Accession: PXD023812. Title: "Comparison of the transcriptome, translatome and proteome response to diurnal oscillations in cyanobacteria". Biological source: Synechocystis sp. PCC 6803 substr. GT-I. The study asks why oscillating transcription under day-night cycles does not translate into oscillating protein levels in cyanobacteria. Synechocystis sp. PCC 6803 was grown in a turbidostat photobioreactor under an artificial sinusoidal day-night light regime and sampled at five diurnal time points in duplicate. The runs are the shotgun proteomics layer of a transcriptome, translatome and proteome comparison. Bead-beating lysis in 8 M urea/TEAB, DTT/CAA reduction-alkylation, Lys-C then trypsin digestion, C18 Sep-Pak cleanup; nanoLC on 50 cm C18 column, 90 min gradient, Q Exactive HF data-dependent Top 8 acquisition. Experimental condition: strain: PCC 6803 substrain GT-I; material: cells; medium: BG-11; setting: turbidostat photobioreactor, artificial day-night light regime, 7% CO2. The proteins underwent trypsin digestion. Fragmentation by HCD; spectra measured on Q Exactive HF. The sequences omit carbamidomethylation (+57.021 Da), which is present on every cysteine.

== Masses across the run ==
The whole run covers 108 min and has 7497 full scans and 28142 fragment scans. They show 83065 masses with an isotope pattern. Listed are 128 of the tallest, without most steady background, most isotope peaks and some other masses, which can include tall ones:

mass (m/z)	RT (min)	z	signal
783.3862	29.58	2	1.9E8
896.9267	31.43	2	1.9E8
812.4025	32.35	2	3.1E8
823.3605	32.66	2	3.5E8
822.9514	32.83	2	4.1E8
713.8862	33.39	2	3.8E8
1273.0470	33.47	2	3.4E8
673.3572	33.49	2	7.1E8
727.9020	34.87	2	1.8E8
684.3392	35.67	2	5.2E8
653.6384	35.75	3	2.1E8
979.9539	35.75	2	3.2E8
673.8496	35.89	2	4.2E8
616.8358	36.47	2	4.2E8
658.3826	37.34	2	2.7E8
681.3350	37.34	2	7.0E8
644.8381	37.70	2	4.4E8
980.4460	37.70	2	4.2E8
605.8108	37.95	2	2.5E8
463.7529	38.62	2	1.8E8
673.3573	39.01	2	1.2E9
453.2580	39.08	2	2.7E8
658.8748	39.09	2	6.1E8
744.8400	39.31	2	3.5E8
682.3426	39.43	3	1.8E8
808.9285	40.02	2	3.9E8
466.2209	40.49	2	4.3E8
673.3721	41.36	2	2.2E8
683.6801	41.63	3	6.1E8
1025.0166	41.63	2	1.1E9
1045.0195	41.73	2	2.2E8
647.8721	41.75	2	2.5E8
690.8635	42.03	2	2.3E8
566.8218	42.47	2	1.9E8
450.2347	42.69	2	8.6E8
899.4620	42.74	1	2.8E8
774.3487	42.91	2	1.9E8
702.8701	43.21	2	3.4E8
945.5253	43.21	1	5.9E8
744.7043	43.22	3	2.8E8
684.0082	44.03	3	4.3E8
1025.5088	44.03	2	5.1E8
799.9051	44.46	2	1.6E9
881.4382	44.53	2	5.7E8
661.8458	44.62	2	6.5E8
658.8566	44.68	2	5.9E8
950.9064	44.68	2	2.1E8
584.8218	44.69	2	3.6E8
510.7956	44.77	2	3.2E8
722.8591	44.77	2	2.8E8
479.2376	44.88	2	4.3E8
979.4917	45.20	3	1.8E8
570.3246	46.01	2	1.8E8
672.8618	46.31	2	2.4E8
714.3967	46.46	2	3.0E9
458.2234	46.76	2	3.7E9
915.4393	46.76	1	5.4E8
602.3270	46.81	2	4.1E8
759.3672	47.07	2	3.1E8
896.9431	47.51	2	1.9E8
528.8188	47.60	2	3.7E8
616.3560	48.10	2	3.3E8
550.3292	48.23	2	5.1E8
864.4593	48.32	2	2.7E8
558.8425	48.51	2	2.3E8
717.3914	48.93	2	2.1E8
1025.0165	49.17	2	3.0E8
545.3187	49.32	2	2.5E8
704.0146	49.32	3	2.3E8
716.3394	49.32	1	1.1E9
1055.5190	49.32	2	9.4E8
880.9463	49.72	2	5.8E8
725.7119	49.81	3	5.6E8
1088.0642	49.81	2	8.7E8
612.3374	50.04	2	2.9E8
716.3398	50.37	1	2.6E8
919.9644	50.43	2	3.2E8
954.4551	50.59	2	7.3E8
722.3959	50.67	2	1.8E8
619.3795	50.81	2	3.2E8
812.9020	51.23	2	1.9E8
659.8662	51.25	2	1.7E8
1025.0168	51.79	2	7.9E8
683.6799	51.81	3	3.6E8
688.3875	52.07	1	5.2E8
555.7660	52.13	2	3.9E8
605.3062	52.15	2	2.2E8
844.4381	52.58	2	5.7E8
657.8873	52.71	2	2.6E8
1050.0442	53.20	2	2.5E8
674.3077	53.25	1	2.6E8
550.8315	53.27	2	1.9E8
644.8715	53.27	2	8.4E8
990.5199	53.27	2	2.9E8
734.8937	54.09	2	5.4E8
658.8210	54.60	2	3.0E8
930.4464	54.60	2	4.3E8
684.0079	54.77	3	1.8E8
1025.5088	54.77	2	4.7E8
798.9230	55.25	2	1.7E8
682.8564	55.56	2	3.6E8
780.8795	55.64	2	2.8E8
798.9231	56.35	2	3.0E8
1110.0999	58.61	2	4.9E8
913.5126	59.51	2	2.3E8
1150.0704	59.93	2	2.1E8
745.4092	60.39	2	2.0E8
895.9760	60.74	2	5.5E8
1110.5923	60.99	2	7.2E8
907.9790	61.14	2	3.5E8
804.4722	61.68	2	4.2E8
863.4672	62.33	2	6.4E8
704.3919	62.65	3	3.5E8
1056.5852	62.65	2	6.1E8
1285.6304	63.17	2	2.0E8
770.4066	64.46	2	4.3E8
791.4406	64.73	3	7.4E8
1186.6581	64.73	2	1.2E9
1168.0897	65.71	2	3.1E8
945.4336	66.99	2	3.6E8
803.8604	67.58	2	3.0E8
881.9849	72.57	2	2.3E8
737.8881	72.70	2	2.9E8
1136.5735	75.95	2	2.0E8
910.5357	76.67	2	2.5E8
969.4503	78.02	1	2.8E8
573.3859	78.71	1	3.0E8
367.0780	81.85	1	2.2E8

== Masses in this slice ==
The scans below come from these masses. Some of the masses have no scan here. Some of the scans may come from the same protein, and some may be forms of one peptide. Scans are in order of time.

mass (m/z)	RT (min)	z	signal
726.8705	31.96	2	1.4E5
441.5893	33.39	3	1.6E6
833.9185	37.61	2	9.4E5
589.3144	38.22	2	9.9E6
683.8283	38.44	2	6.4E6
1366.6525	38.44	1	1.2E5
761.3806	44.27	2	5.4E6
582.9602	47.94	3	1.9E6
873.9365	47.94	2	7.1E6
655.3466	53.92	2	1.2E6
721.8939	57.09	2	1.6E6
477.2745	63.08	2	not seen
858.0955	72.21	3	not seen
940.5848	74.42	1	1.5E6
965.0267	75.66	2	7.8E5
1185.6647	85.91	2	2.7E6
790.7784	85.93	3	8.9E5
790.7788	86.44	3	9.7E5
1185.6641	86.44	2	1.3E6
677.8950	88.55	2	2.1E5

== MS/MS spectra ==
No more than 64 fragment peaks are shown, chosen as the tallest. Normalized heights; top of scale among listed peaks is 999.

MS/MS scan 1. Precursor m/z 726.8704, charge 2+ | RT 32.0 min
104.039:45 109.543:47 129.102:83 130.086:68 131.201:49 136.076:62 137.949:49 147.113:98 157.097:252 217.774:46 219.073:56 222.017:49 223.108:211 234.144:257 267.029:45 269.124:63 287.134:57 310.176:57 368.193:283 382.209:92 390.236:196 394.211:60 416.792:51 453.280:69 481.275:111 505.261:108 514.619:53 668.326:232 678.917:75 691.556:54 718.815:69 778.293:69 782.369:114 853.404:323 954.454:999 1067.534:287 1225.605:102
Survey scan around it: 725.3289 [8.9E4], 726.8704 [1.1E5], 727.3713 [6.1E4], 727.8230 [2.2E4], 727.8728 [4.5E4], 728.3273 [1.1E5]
Candidate: VGAGTITANYDGVSK (almost certain)
Source protein: Bifunctional protein GlmU (glmU, Q55504)
Annotation:
ion	m/z
y1	147.113
y2	234.144
y4	390.236
y5	505.261
y6	668.326
y7	782.369
y8	853.404
y9	954.454
y10	1067.534
y12	1225.605
b2	157.097
y1-NH3	130.086
b5-H2O	368.193
b6-H2O	481.275
a2	129.102
internal-TAN-H2O	269.124
internal-TAN	287.134
imm Y	136.076

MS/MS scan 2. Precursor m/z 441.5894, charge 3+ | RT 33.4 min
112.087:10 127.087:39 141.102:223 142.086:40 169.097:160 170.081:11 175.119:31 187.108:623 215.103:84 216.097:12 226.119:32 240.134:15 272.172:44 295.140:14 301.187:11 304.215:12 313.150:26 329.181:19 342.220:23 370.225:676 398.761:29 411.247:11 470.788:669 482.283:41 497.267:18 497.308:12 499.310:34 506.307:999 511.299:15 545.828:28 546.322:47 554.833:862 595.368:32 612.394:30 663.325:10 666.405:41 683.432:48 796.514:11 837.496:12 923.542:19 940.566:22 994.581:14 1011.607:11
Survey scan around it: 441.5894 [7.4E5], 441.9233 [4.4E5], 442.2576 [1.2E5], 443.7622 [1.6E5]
Candidate: DVPAGSLAIARPR (almost certain)
Source protein: Bifunctional protein GlmU (glmU, Q55504)
Annotation:
ion	m/z
y1	175.119
y2	272.172
y4	499.310
y5	612.394
y6	683.432
y6++	342.220
y7	796.514
y7++	398.761
y9	940.566
y9++	470.788
y10	1011.607
y10++	506.307
y11++	554.833
y11+++	370.225
b2	215.103
y3-NH3	411.247
y4-NH3	482.283
y5-NH3	595.368
y6-NH3	666.405
y9-NH3	923.542
y10-NH3	994.581
y11-H2O++	545.828
y11-NH3++	546.322
a2	187.108
internal-PA-CO	141.102
internal-PA	169.097
internal-AGS	216.097
internal-PAG	226.119
internal-PAGS	313.150
internal-AGSL	329.181
imm R-NH3	112.087

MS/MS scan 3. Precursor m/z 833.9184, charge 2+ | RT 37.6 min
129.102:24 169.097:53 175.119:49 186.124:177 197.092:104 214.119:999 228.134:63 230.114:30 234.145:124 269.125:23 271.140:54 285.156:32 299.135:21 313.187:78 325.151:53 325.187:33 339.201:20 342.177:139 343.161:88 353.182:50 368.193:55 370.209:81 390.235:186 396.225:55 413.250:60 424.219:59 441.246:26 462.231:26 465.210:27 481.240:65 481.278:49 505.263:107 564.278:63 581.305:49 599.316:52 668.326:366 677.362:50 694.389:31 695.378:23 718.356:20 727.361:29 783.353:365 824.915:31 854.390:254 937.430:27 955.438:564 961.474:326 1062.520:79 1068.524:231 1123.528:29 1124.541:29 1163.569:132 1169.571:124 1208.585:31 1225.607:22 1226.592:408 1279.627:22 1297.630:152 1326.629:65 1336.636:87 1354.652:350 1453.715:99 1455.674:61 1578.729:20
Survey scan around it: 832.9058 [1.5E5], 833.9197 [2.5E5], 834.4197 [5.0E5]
Relative to scan 1, the neutral mass is about 214.10 Da heavier. Recurring here: scan 1's y2, y4, y5 and y6.
Candidate: VNVGAGTITAN(deam)YDGVSK (almost certain)
Source protein: Bifunctional protein GlmU (glmU, Q55504)
Annotation:
ion	m/z
y2	234.145
y4	390.235
y5	505.263
y6	668.326
y7	783.353
y8	854.390
y9	955.438
y10	1068.524
y11	1169.571
y12	1226.592
y13	1297.630
y14	1354.652
y15	1453.715
y15++	727.361
b2	214.119
b3	313.187
b4	370.209
b5	441.246
b7	599.316
y1-H2O	129.102
y9-H2O	937.430
y12-H2O	1208.585
y13-H2O	1279.627
y14-H2O	1336.636
y15-H2O++	718.356
b2-NH3	197.092
b4-NH3	353.182
b5-NH3	424.219
b6-NH3	481.240
b7-H2O	581.305
b8-H2O	694.389
b8-NH3	695.378
a2	186.124
a5	413.250
parent-H2O++	824.915
internal-VGA	228.134
internal-AGT	230.114
internal-NVG	271.140
internal-VGAG	285.156
internal-NVGA	342.177

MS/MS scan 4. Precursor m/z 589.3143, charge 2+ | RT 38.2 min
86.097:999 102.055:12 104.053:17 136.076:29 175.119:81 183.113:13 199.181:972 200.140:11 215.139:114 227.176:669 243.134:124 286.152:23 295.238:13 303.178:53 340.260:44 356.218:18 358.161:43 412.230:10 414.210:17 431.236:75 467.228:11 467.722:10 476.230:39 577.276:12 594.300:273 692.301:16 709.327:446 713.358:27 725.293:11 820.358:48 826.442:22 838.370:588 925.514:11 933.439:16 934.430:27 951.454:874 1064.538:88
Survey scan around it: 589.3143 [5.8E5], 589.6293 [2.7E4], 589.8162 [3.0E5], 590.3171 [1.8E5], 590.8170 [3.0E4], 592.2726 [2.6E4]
Candidate: LLLEDYQQR (almost certain)
Source protein: Sll1537 protein (sll1537, P74341)
Annotation:
ion	m/z
y1	175.119
y2	303.178
y3	431.236
y4	594.300
y5	709.327
y6	838.370
y7	951.454
y7++	476.230
y8	1064.538
b2	227.176
b3	340.260
y2-NH3	286.152
y3-NH3	414.210
y4-NH3	577.276
y5-NH3	692.301
y6-H2O	820.358
y7-H2O	933.439
y7-NH3	934.430
y7-H2O++	467.228
y7-NH3++	467.722
a2	199.181
internal-LE-CO	215.139
internal-LE	243.134
internal-LLE	356.218
internal-LED	358.161
imm L/I	86.097
imm E	102.055
imm Y	136.076

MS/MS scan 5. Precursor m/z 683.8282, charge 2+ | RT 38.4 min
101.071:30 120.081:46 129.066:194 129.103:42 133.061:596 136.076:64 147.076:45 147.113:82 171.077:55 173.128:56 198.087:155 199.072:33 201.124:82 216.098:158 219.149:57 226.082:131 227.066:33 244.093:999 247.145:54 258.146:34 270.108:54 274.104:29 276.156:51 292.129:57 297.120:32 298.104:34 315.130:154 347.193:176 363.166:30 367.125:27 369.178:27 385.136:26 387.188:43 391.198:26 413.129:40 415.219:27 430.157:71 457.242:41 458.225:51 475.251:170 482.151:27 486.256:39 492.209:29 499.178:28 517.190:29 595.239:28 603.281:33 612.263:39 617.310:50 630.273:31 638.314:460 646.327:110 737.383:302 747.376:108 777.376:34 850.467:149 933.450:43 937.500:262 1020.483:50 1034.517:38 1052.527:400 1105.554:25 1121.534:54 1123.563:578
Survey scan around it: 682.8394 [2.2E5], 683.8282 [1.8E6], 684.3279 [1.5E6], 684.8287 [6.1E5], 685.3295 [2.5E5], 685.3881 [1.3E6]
Candidate: N(deam)QADSLVYQAEK (highly likely) / NQ(deam)ADSLVYQAEK (less likely)
Source protein: Chaperone protein DnaK2 (dnaK2, P22358)
Annotation for the first candidate:
ion	m/z
y1	147.113
y2	276.156
y3	347.193
y4	475.251
y5	638.314
y6	737.383
y7	850.467
y8	937.500
y9	1052.527
y10	1123.563
b2	244.093
b3	315.130
b4	430.157
b5	517.190
b6	630.273
y1-H2O	129.103
y2-H2O	258.146
y4-H2O	457.242
y4-NH3	458.225
y9-H2O	1034.517
y10-H2O	1105.554
y11-H2O++	617.310
b2-H2O	226.082
b2-NH3	227.066
b3-H2O	297.120
b3-NH3	298.104
b4-NH3	413.129
b5-H2O	499.178
b6-H2O	612.263
a2	216.098
internal-SL-CO	173.128
internal-SL	201.124
internal-ADS	274.104
internal-YQ	292.129
internal-YQA	363.166
internal-ADSL	387.188
internal-VYQ	391.198
internal-DSLV	415.219
internal-YQAE	492.209
imm Q	101.071
imm Y	136.076

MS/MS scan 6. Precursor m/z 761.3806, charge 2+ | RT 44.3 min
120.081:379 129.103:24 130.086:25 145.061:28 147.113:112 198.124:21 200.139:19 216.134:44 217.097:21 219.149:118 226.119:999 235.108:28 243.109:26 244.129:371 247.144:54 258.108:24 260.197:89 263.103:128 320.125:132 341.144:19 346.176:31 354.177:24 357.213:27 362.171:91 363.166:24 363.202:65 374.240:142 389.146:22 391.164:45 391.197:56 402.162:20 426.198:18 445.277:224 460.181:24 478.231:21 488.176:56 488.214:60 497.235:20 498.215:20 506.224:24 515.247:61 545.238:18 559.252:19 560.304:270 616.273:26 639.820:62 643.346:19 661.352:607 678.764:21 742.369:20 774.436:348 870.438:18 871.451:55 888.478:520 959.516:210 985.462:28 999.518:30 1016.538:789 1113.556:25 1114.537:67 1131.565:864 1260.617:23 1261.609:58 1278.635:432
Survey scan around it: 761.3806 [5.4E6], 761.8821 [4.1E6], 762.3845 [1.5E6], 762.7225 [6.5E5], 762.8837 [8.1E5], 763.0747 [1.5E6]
Candidate: GSVFN(deam)GANLTDANLK (almost certain)
Source protein: Sll0577 protein (sll0577, P74725)
Annotation:
ion	m/z
y1	147.113
y2	260.197
y3	374.240
y4	445.277
y5	560.304
y6	661.352
y7	774.436
y8	888.478
y9	959.516
y10	1016.538
y11	1131.565
y12	1278.635
y12++	639.820
b2	145.061
b3	244.129
b4	391.197
b5	506.224
y1-H2O	129.103
y1-NH3	130.086
y3-NH3	357.213
y6-H2O	643.346
y8-NH3	871.451
y10-NH3	999.518
y11-H2O	1113.556
y11-NH3	1114.537
y12-H2O	1260.617
y12-NH3	1261.609
b3-H2O	226.119
b5-H2O	488.214
b6-H2O	545.238
b7-H2O	616.273
a3	216.134
a4	363.202
a5	478.231
internal-VF-CO	219.149
internal-FN(deam)-CO	235.108
internal-GAN	243.109
internal-VF	247.144
internal-FN(deam)	263.103
internal-FN(deam)G	320.125
internal-VFN(deam)	362.171
internal-FN(deam)GA	391.164
internal-TDAN	402.162
imm F	120.081

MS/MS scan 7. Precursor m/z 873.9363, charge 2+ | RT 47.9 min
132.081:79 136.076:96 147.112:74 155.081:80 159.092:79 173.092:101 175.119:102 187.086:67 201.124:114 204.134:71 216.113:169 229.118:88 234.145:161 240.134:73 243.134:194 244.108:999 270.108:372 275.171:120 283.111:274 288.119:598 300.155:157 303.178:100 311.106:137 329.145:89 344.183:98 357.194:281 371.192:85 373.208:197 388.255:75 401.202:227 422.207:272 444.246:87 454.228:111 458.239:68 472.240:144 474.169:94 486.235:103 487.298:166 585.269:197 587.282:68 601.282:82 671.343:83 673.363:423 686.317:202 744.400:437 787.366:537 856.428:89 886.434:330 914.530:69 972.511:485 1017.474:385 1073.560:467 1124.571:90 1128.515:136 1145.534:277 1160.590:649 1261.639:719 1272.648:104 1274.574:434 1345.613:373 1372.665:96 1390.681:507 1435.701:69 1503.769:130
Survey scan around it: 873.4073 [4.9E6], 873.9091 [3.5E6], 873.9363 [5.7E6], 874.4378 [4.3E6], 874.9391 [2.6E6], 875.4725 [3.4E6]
Candidate: GWLETSTVEAGELAQR (almost certain)
Source protein: 1-(5-phosphoribosyl)-5-[(5-phosphoribosylamino)methylideneamino] imidazole-4-carboxamide isomerase (hisA, P74561)
Annotation:
ion	m/z
y1	175.119
y2	303.178
y4	487.298
y6	673.363
y7	744.400
y9	972.511
y10	1073.560
y11	1160.590
y12	1261.639
y13	1390.681
y14	1503.769
b2	244.108
b3	357.194
b4	486.235
b5	587.282
y13-H2O	1372.665
b8-H2O	856.428
a2	216.113
a4	458.239
internal-TV	201.124
internal-VE	229.118
internal-LE	243.134
internal-VEA	300.155
internal-LET	344.183
internal-AGEL	371.192
internal-TVEA	401.202
imm W	159.092
Apparently also in the isolation window: M(ox)YYDQDANLDLLAGK, charge 2, m/z 873.41; its peaks: y1 147.112, y2 204.134, y3 275.171, b2 311.106, y4 388.255, b3 474.169, y9 914.530, y12 1272.648, y13 1435.701

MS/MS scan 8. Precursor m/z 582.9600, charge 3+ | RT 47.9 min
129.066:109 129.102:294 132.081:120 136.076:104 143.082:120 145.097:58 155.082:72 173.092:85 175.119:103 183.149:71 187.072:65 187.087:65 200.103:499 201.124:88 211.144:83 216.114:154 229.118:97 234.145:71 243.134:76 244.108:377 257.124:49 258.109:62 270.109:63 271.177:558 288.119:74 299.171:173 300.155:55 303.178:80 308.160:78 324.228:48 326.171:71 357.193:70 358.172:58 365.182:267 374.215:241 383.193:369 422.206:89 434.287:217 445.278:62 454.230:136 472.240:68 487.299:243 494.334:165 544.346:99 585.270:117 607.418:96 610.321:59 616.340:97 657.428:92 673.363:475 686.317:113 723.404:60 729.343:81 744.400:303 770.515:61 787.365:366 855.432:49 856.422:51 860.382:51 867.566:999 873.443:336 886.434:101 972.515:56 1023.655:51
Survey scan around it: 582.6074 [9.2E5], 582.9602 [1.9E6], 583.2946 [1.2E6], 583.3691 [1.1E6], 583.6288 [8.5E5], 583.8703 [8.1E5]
Same neutral mass as scan 7, at another charge and at about the same time. Recurring here: scan 7's b2, b3, y1, y2, y4, y6, y7 and y9.
Candidate: GWLETSTVEAGELAQR (almost certain)
Source protein: 1-(5-phosphoribosyl)-5-[(5-phosphoribosylamino)methylideneamino] imidazole-4-carboxamide isomerase (hisA, P74561)
Annotation:
ion	m/z
y1	175.119
y2	303.178
y3	374.215
y4	487.299
y5	616.340
y6	673.363
y7	744.400
y8	873.443
y9	972.515
b2	244.108
b3	357.193
y8-H2O	855.432
b8-H2O	856.422
a2	216.114
internal-EAG	258.109
internal-VEA	300.155
Apparently also in the isolation window: AAGVPLIVAINK, charge 2, m/z 583.37; its peaks: b2 143.082, b3 200.103, b4 299.171, y4 445.278, y5 544.346, y6 657.428, y7 770.515, y8 867.566, y10 1023.655

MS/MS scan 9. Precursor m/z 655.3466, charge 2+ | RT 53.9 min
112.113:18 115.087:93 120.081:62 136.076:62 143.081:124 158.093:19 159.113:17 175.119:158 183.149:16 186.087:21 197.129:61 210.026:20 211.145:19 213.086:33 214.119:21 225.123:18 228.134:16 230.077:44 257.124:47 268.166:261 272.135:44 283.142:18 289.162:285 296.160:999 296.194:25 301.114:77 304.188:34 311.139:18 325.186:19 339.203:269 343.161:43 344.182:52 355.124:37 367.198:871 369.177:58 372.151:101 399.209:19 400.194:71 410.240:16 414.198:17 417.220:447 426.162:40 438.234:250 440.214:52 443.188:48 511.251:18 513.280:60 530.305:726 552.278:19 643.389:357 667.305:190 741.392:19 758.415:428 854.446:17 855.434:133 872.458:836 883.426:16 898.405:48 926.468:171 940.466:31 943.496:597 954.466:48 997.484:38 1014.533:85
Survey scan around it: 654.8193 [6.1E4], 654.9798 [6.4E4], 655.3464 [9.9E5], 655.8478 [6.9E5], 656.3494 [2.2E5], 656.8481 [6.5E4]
Candidate: (pyro)-QLAAANDILQNR (almost certain)
Source protein: Bifunctional protein GlmU (glmU, Q55504)
Annotation:
ion	m/z
y1	175.119
y2	289.162
y3	417.220
y4	530.305
y5	643.389
y6	758.415
y7	872.458
y8	943.496
y9	1014.533
b2	225.123
b3	296.160
b4	367.198
b5	438.234
b6	552.278
b7	667.305
y1-NH3	158.093
y2-NH3	272.135
y3-H2O	399.209
y3-NH3	400.194
y4-NH3	513.280
y6-NH3	741.392
y7-H2O	854.446
y7-NH3	855.434
y8-NH3	926.468
a2	197.129
a3	268.166
a4	339.203
a5	410.240
internal-AA-CO	115.087
internal-AA	143.081
internal-AN	186.087
internal-AAA	214.119
internal-ND	230.077
internal-AAN	257.124
internal-AND	301.114
internal-NDI	343.161
internal-AAND	372.151
internal-ANDI	414.198

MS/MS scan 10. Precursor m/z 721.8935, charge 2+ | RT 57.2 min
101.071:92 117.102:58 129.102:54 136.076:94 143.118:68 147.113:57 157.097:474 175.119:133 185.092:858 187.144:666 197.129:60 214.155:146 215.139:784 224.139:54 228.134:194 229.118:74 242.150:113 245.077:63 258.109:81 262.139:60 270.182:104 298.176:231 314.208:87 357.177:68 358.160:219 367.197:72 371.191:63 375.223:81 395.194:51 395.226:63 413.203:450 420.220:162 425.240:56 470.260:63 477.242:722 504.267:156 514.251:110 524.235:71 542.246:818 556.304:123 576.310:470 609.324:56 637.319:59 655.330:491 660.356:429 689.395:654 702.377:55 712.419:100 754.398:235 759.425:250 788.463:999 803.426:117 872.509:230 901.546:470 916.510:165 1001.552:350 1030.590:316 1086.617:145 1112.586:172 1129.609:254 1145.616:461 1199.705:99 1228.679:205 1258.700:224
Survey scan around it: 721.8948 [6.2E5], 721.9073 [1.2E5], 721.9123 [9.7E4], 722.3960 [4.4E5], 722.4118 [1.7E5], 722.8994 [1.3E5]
Candidate: (+26)-SALDEIVLVGGSTR (more likely than not)
Source protein: Chaperone protein DnaK2 (dnaK2, P22358), if the peptide is right
Annotation:
ion	m/z
y1	175.119
y4	420.220
y5	477.242
y6	576.310
y7	689.395
y8	788.463
y9	901.546
y10	1030.590
y11	1145.616
y12	1258.700
b2	185.092
b3	298.176
b4	413.203
b5	542.246
b6	655.330
b7	754.398
b4-H2O	395.194
b5-H2O	524.235
b6-H2O	637.319
a2	157.097
a3	270.182
a5	514.251
internal-LD	229.118
internal-DE	245.077
internal-LDE	358.160

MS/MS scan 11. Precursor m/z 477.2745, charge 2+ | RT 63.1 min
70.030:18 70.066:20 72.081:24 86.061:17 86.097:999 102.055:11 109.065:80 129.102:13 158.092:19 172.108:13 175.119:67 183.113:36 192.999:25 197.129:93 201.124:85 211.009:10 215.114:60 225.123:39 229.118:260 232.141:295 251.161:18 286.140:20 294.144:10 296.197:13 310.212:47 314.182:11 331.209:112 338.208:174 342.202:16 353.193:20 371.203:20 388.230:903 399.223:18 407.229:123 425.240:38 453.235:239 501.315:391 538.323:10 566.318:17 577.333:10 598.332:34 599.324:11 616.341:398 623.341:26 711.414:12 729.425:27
Candidate: (pyro)-QLLDLGVGR (almost certain)
Source protein: 1-(5-phosphoribosyl)-5-[(5-phosphoribosylamino)methylideneamino] imidazole-4-carboxamide isomerase (hisA, P74561)
Annotation:
ion	m/z
y1	175.119
y2	232.141
y3	331.209
y4	388.230
y5	501.315
y5++	251.161
y6	616.341
y7	729.425
b2	225.123
b3	338.208
b4	453.235
b5	566.318
b6	623.341
y1-NH3	158.092
y2-NH3	215.114
y3-NH3	314.182
y4-NH3	371.203
y6-H2O	598.332
y7-H2O	711.414
a2	197.129
a3	310.212
a4	425.240
a5	538.323
internal-LD-CO	201.124
internal-LD	229.118
internal-DLG	286.140
internal-LLD	342.202
internal-LDLG	399.223
imm V	72.081
imm L/I	86.097

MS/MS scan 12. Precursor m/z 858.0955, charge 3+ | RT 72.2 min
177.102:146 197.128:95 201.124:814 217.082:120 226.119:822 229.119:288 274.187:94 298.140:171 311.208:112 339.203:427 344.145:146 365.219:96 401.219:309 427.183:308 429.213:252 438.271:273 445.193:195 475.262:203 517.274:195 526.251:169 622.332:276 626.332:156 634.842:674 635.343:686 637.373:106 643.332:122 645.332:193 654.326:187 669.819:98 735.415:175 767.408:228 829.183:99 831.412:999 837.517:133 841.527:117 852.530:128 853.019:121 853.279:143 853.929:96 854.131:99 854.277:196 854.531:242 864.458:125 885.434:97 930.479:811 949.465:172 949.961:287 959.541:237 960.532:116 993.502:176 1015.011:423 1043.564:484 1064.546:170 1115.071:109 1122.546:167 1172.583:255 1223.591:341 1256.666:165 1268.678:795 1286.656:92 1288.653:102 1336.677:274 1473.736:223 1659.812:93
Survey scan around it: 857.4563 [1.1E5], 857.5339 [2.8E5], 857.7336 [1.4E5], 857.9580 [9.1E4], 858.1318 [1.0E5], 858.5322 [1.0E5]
Candidate: DLDTVLQQWHLTEEELFAQTR (almost certain)
Source protein: Ssr2551 protein (ssr2551, P73959)
Annotation:
ion	m/z
y4	475.262
y5	622.332
y6	735.415
y7	864.458
y8	993.502
y9	1122.546
y10	1223.591
y11	1336.677
y12	1473.736
y13	1659.812
y16++	1015.011
y17++	1064.546
y18++	1115.071
y19++	1172.583
b2	229.119
b3	344.145
b4	445.193
y14-H2O++	885.434
y15-H2O++	949.465
y15-NH3++	949.961
b4-H2O	427.183
b5-H2O	526.251
a2	201.124
Apparently also in the isolation window: QLGFPQIVWQNEVR, charge 2, m/z 857.46; its peaks: y2 274.187, y4 517.274, y5 645.332, y6 831.412, y7 930.479, y8 1043.564, y10 1268.678

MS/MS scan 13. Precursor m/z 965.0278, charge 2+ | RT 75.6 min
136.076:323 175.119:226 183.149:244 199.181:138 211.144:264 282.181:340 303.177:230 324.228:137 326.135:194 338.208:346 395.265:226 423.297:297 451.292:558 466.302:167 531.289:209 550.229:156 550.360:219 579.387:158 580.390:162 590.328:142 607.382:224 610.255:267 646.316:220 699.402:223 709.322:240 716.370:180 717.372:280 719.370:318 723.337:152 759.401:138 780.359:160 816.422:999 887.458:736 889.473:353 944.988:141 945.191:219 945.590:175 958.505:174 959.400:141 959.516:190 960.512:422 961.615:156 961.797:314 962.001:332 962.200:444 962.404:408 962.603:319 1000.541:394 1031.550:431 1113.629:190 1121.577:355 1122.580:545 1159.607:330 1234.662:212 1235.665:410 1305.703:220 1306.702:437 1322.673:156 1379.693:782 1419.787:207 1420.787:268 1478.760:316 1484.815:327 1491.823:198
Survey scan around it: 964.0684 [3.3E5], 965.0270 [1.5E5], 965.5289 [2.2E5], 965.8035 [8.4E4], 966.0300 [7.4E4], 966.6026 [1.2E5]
Candidate: (pyro)-QILIVGYQAAAVESSLAGR (almost certain)
Source protein: Bifunctional protein GlmU (glmU, Q55504)
Annotation:
ion	m/z
y1	175.119
y3	303.177
y6	590.328
y7	719.370
y9	889.473
y10	960.512
y11	1031.550
y12	1159.607
y13	1322.673
y14	1379.693
y15	1478.760
b3	338.208
b4	451.292
b5	550.360
b6	607.382
a4	423.297
a6	579.387
imm Y	136.076

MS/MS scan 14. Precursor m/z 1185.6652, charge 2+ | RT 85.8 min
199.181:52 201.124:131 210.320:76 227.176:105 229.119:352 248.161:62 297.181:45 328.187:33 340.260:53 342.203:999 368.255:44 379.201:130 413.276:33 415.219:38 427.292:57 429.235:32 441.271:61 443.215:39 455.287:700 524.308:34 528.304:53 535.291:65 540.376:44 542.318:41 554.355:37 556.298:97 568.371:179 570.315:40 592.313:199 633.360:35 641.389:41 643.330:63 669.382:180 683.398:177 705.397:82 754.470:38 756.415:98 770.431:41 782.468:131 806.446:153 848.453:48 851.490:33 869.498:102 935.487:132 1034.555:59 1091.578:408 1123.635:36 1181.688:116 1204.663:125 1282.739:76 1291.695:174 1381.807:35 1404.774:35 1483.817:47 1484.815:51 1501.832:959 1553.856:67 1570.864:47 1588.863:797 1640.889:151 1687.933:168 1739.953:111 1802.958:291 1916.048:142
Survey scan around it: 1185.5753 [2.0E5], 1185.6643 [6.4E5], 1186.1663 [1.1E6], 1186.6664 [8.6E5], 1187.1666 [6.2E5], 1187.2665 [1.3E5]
Candidate: DILLLDVSPLSLGVETLGGVMTK (almost certain)
Source protein: Chaperone protein DnaK2 (dnaK2, P22358)
Annotation:
ion	m/z
y2	248.161
y3	379.201
y5	535.291
y6	592.313
y7	705.397
y8	806.446
y9	935.487
y10	1034.555
y11	1091.578
y12	1204.663
y13	1291.695
y14	1404.774
y15	1501.832
y16	1588.863
y17	1687.933
y18	1802.958
y19	1916.048
b2	229.119
b3	342.203
b4	455.287
b5	568.371
b6	683.398
b7	782.468
b8	869.498
y15-H2O	1483.817
y15-NH3	1484.815
y16-H2O	1570.864
b8-H2O	851.490
a2	201.124
a4	427.292
a5	540.376
a7	754.470
internal-IL-CO	199.181
internal-IL	227.176
internal-LDV	328.187
internal-ILL	340.260
internal-LDVS	415.219
internal-LLDV	441.271
Apparently also in the isolation window: LVTYGVVSGDVTPIEEIGLVGVR, charge 2, m/z 1186.66; its peaks: b6 633.360, y11 1181.688, y12 1282.739, y13 1381.807, y15 1553.856, y16 1640.889, y17 1739.953

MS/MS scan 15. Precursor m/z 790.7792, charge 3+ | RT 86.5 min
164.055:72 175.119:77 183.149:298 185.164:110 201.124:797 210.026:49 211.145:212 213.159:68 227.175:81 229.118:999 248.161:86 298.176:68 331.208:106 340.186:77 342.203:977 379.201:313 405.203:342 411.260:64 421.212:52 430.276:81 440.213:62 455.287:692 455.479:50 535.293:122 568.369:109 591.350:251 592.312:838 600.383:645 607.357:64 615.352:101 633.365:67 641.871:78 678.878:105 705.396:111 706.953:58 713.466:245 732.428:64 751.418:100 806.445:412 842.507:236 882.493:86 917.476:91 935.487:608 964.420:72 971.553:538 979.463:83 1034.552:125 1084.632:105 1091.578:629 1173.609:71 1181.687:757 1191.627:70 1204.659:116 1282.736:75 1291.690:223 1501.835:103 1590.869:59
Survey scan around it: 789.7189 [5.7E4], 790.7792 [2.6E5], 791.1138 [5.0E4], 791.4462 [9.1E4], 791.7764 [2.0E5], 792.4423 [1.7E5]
The same neutral mass as scan 14, in a different charge state. The peaks in common include scan 14's y7, y8, y9, y10, y11, y12, y13 and y15.
Candidate: DILLLDVSPLSLGVETLGGVMTK (almost certain)
Source protein: Chaperone protein DnaK2 (dnaK2, P22358)
Annotation:
ion	m/z
y2	248.161
y3	379.201
y5	535.293
y6	592.312
y7	705.396
y8	806.445
y9	935.487
y10	1034.552
y11	1091.578
y12	1204.659
y13	1291.690
y15	1501.835
y15++	751.418
b2	229.118
b3	342.203
b4	455.287
b5	568.369
y9-H2O	917.476
a2	201.124
internal-PL-CO	183.149
internal-PL	211.145
internal-IL	227.175
internal-SPL	298.176
internal-PLSL	411.260
Apparently also in the isolation window: LVTYGVVSGDVTPIEEIGLVGVR, charge 3, m/z 791.44; its peaks: y1 175.119, b2 213.159, y3 331.208, y4 430.276, y6 600.383, b6 633.365, y7 713.466, b7 732.428, y8 842.507, y9 971.553, y10 1084.632, y11 1181.687, b12 1191.627, y12 1282.736

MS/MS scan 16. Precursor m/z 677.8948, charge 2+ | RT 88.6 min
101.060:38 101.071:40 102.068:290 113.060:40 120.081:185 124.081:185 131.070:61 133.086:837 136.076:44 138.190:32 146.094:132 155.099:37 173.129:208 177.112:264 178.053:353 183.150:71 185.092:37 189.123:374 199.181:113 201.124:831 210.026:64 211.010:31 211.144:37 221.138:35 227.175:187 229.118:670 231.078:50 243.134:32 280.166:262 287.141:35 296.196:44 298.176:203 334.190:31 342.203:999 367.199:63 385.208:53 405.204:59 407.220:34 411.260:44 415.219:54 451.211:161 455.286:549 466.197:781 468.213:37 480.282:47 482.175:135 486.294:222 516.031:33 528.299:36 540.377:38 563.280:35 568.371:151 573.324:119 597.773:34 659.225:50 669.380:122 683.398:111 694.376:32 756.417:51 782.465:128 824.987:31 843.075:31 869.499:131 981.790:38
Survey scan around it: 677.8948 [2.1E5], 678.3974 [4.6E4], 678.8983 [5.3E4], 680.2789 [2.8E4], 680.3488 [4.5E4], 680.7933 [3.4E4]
Against scan 15, the neutral mass is about 1015.54 Da lighter. The peaks in common include scan 15's b2, b3, b4 and b5. Shifted by that mass: that scan's y12 to 189.123 (y2 here), y15 to 486.294 (y5 here).
Candidate: DILLLDVSPLSLG (almost certain)
Source protein: Chaperone protein DnaK2 (dnaK2, P22358)
Annotation:
ion	m/z
y2	189.123
y5	486.294
y6	573.324
b2	229.118
b3	342.203
b4	455.286
b5	568.371
b6	683.398
b7	782.465
b8	869.499
a2	201.124
a5	540.377
parent-NH3++	669.380
internal-PL-CO	183.150
internal-SP	185.092
internal-IL-CO	199.181
internal-PL	211.144
internal-IL	227.175
internal-SPL-H2O	280.166
internal-SPL	298.176
internal-SPLS	385.208
internal-PLSL	411.260
internal-LDVS	415.219

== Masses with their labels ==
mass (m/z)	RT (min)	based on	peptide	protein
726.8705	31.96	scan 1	VGAGTITANYDGVSK	glmU
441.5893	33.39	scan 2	DVPAGSLAIARPR	glmU
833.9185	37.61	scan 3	VNVGAGTITAN(deam)YDGVSK	glmU
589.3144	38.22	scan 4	LLLEDYQQR	Sll1537 protein (P74341)
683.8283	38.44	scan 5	N(deam)QADSLVYQAEK (site uncertain)	dnaK2
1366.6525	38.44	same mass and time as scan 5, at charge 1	N(deam)QADSLVYQAEK (site uncertain)	dnaK2
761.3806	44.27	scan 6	GSVFN(deam)GANLTDANLK	Sll0577 protein (P74725)
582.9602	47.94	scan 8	GWLETSTVEAGELAQR	hisA
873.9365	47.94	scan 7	GWLETSTVEAGELAQR	hisA
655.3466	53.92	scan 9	(pyro)-QLAAANDILQNR	glmU
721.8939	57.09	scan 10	(+26)-SALDEIVLVGGSTR (uncertain)	dnaK2, if the peptide is right
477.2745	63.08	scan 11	(pyro)-QLLDLGVGR	hisA
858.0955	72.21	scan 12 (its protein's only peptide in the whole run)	DLDTVLQQWHLTEEELFAQTR	Ssr2551 protein (P73959) (rests on one peptide)
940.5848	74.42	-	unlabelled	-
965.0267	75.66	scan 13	(pyro)-QILIVGYQAAAVESSLAGR	glmU
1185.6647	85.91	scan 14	DILLLDVSPLSLGVETLGGVMTK	dnaK2
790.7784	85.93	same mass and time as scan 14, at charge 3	DILLLDVSPLSLGVETLGGVMTK	dnaK2
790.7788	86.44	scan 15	DILLLDVSPLSLGVETLGGVMTK	dnaK2
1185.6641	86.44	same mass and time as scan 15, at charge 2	DILLLDVSPLSLGVETLGGVMTK	dnaK2
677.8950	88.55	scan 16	DILLLDVSPLSLG	dnaK2

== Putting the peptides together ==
- Scans 1, 2, 3, 9 and 13: 5 peptides of Bifunctional protein GlmU (glmU, Q55504). These scans cover residues 47-65, 228-239, 372-388 and 426-438 of its 456 residues.
- Scans 5, 14, 15 and 16: 3 peptides of Chaperone protein DnaK2 (dnaK2, P22358). These scans cover residues 383-405 and 532-543 of its 636 residues. Scan 10 may belong here too.
- Scans 7, 8 and 11: 2 peptides of 1-(5-phosphoribosyl)-5-[(5-phosphoribosylamino)methylideneamino] imidazole-4-carboxamide isomerase (hisA, P74561). These scans cover residues 91-99 and 139-154 of its 256 residues.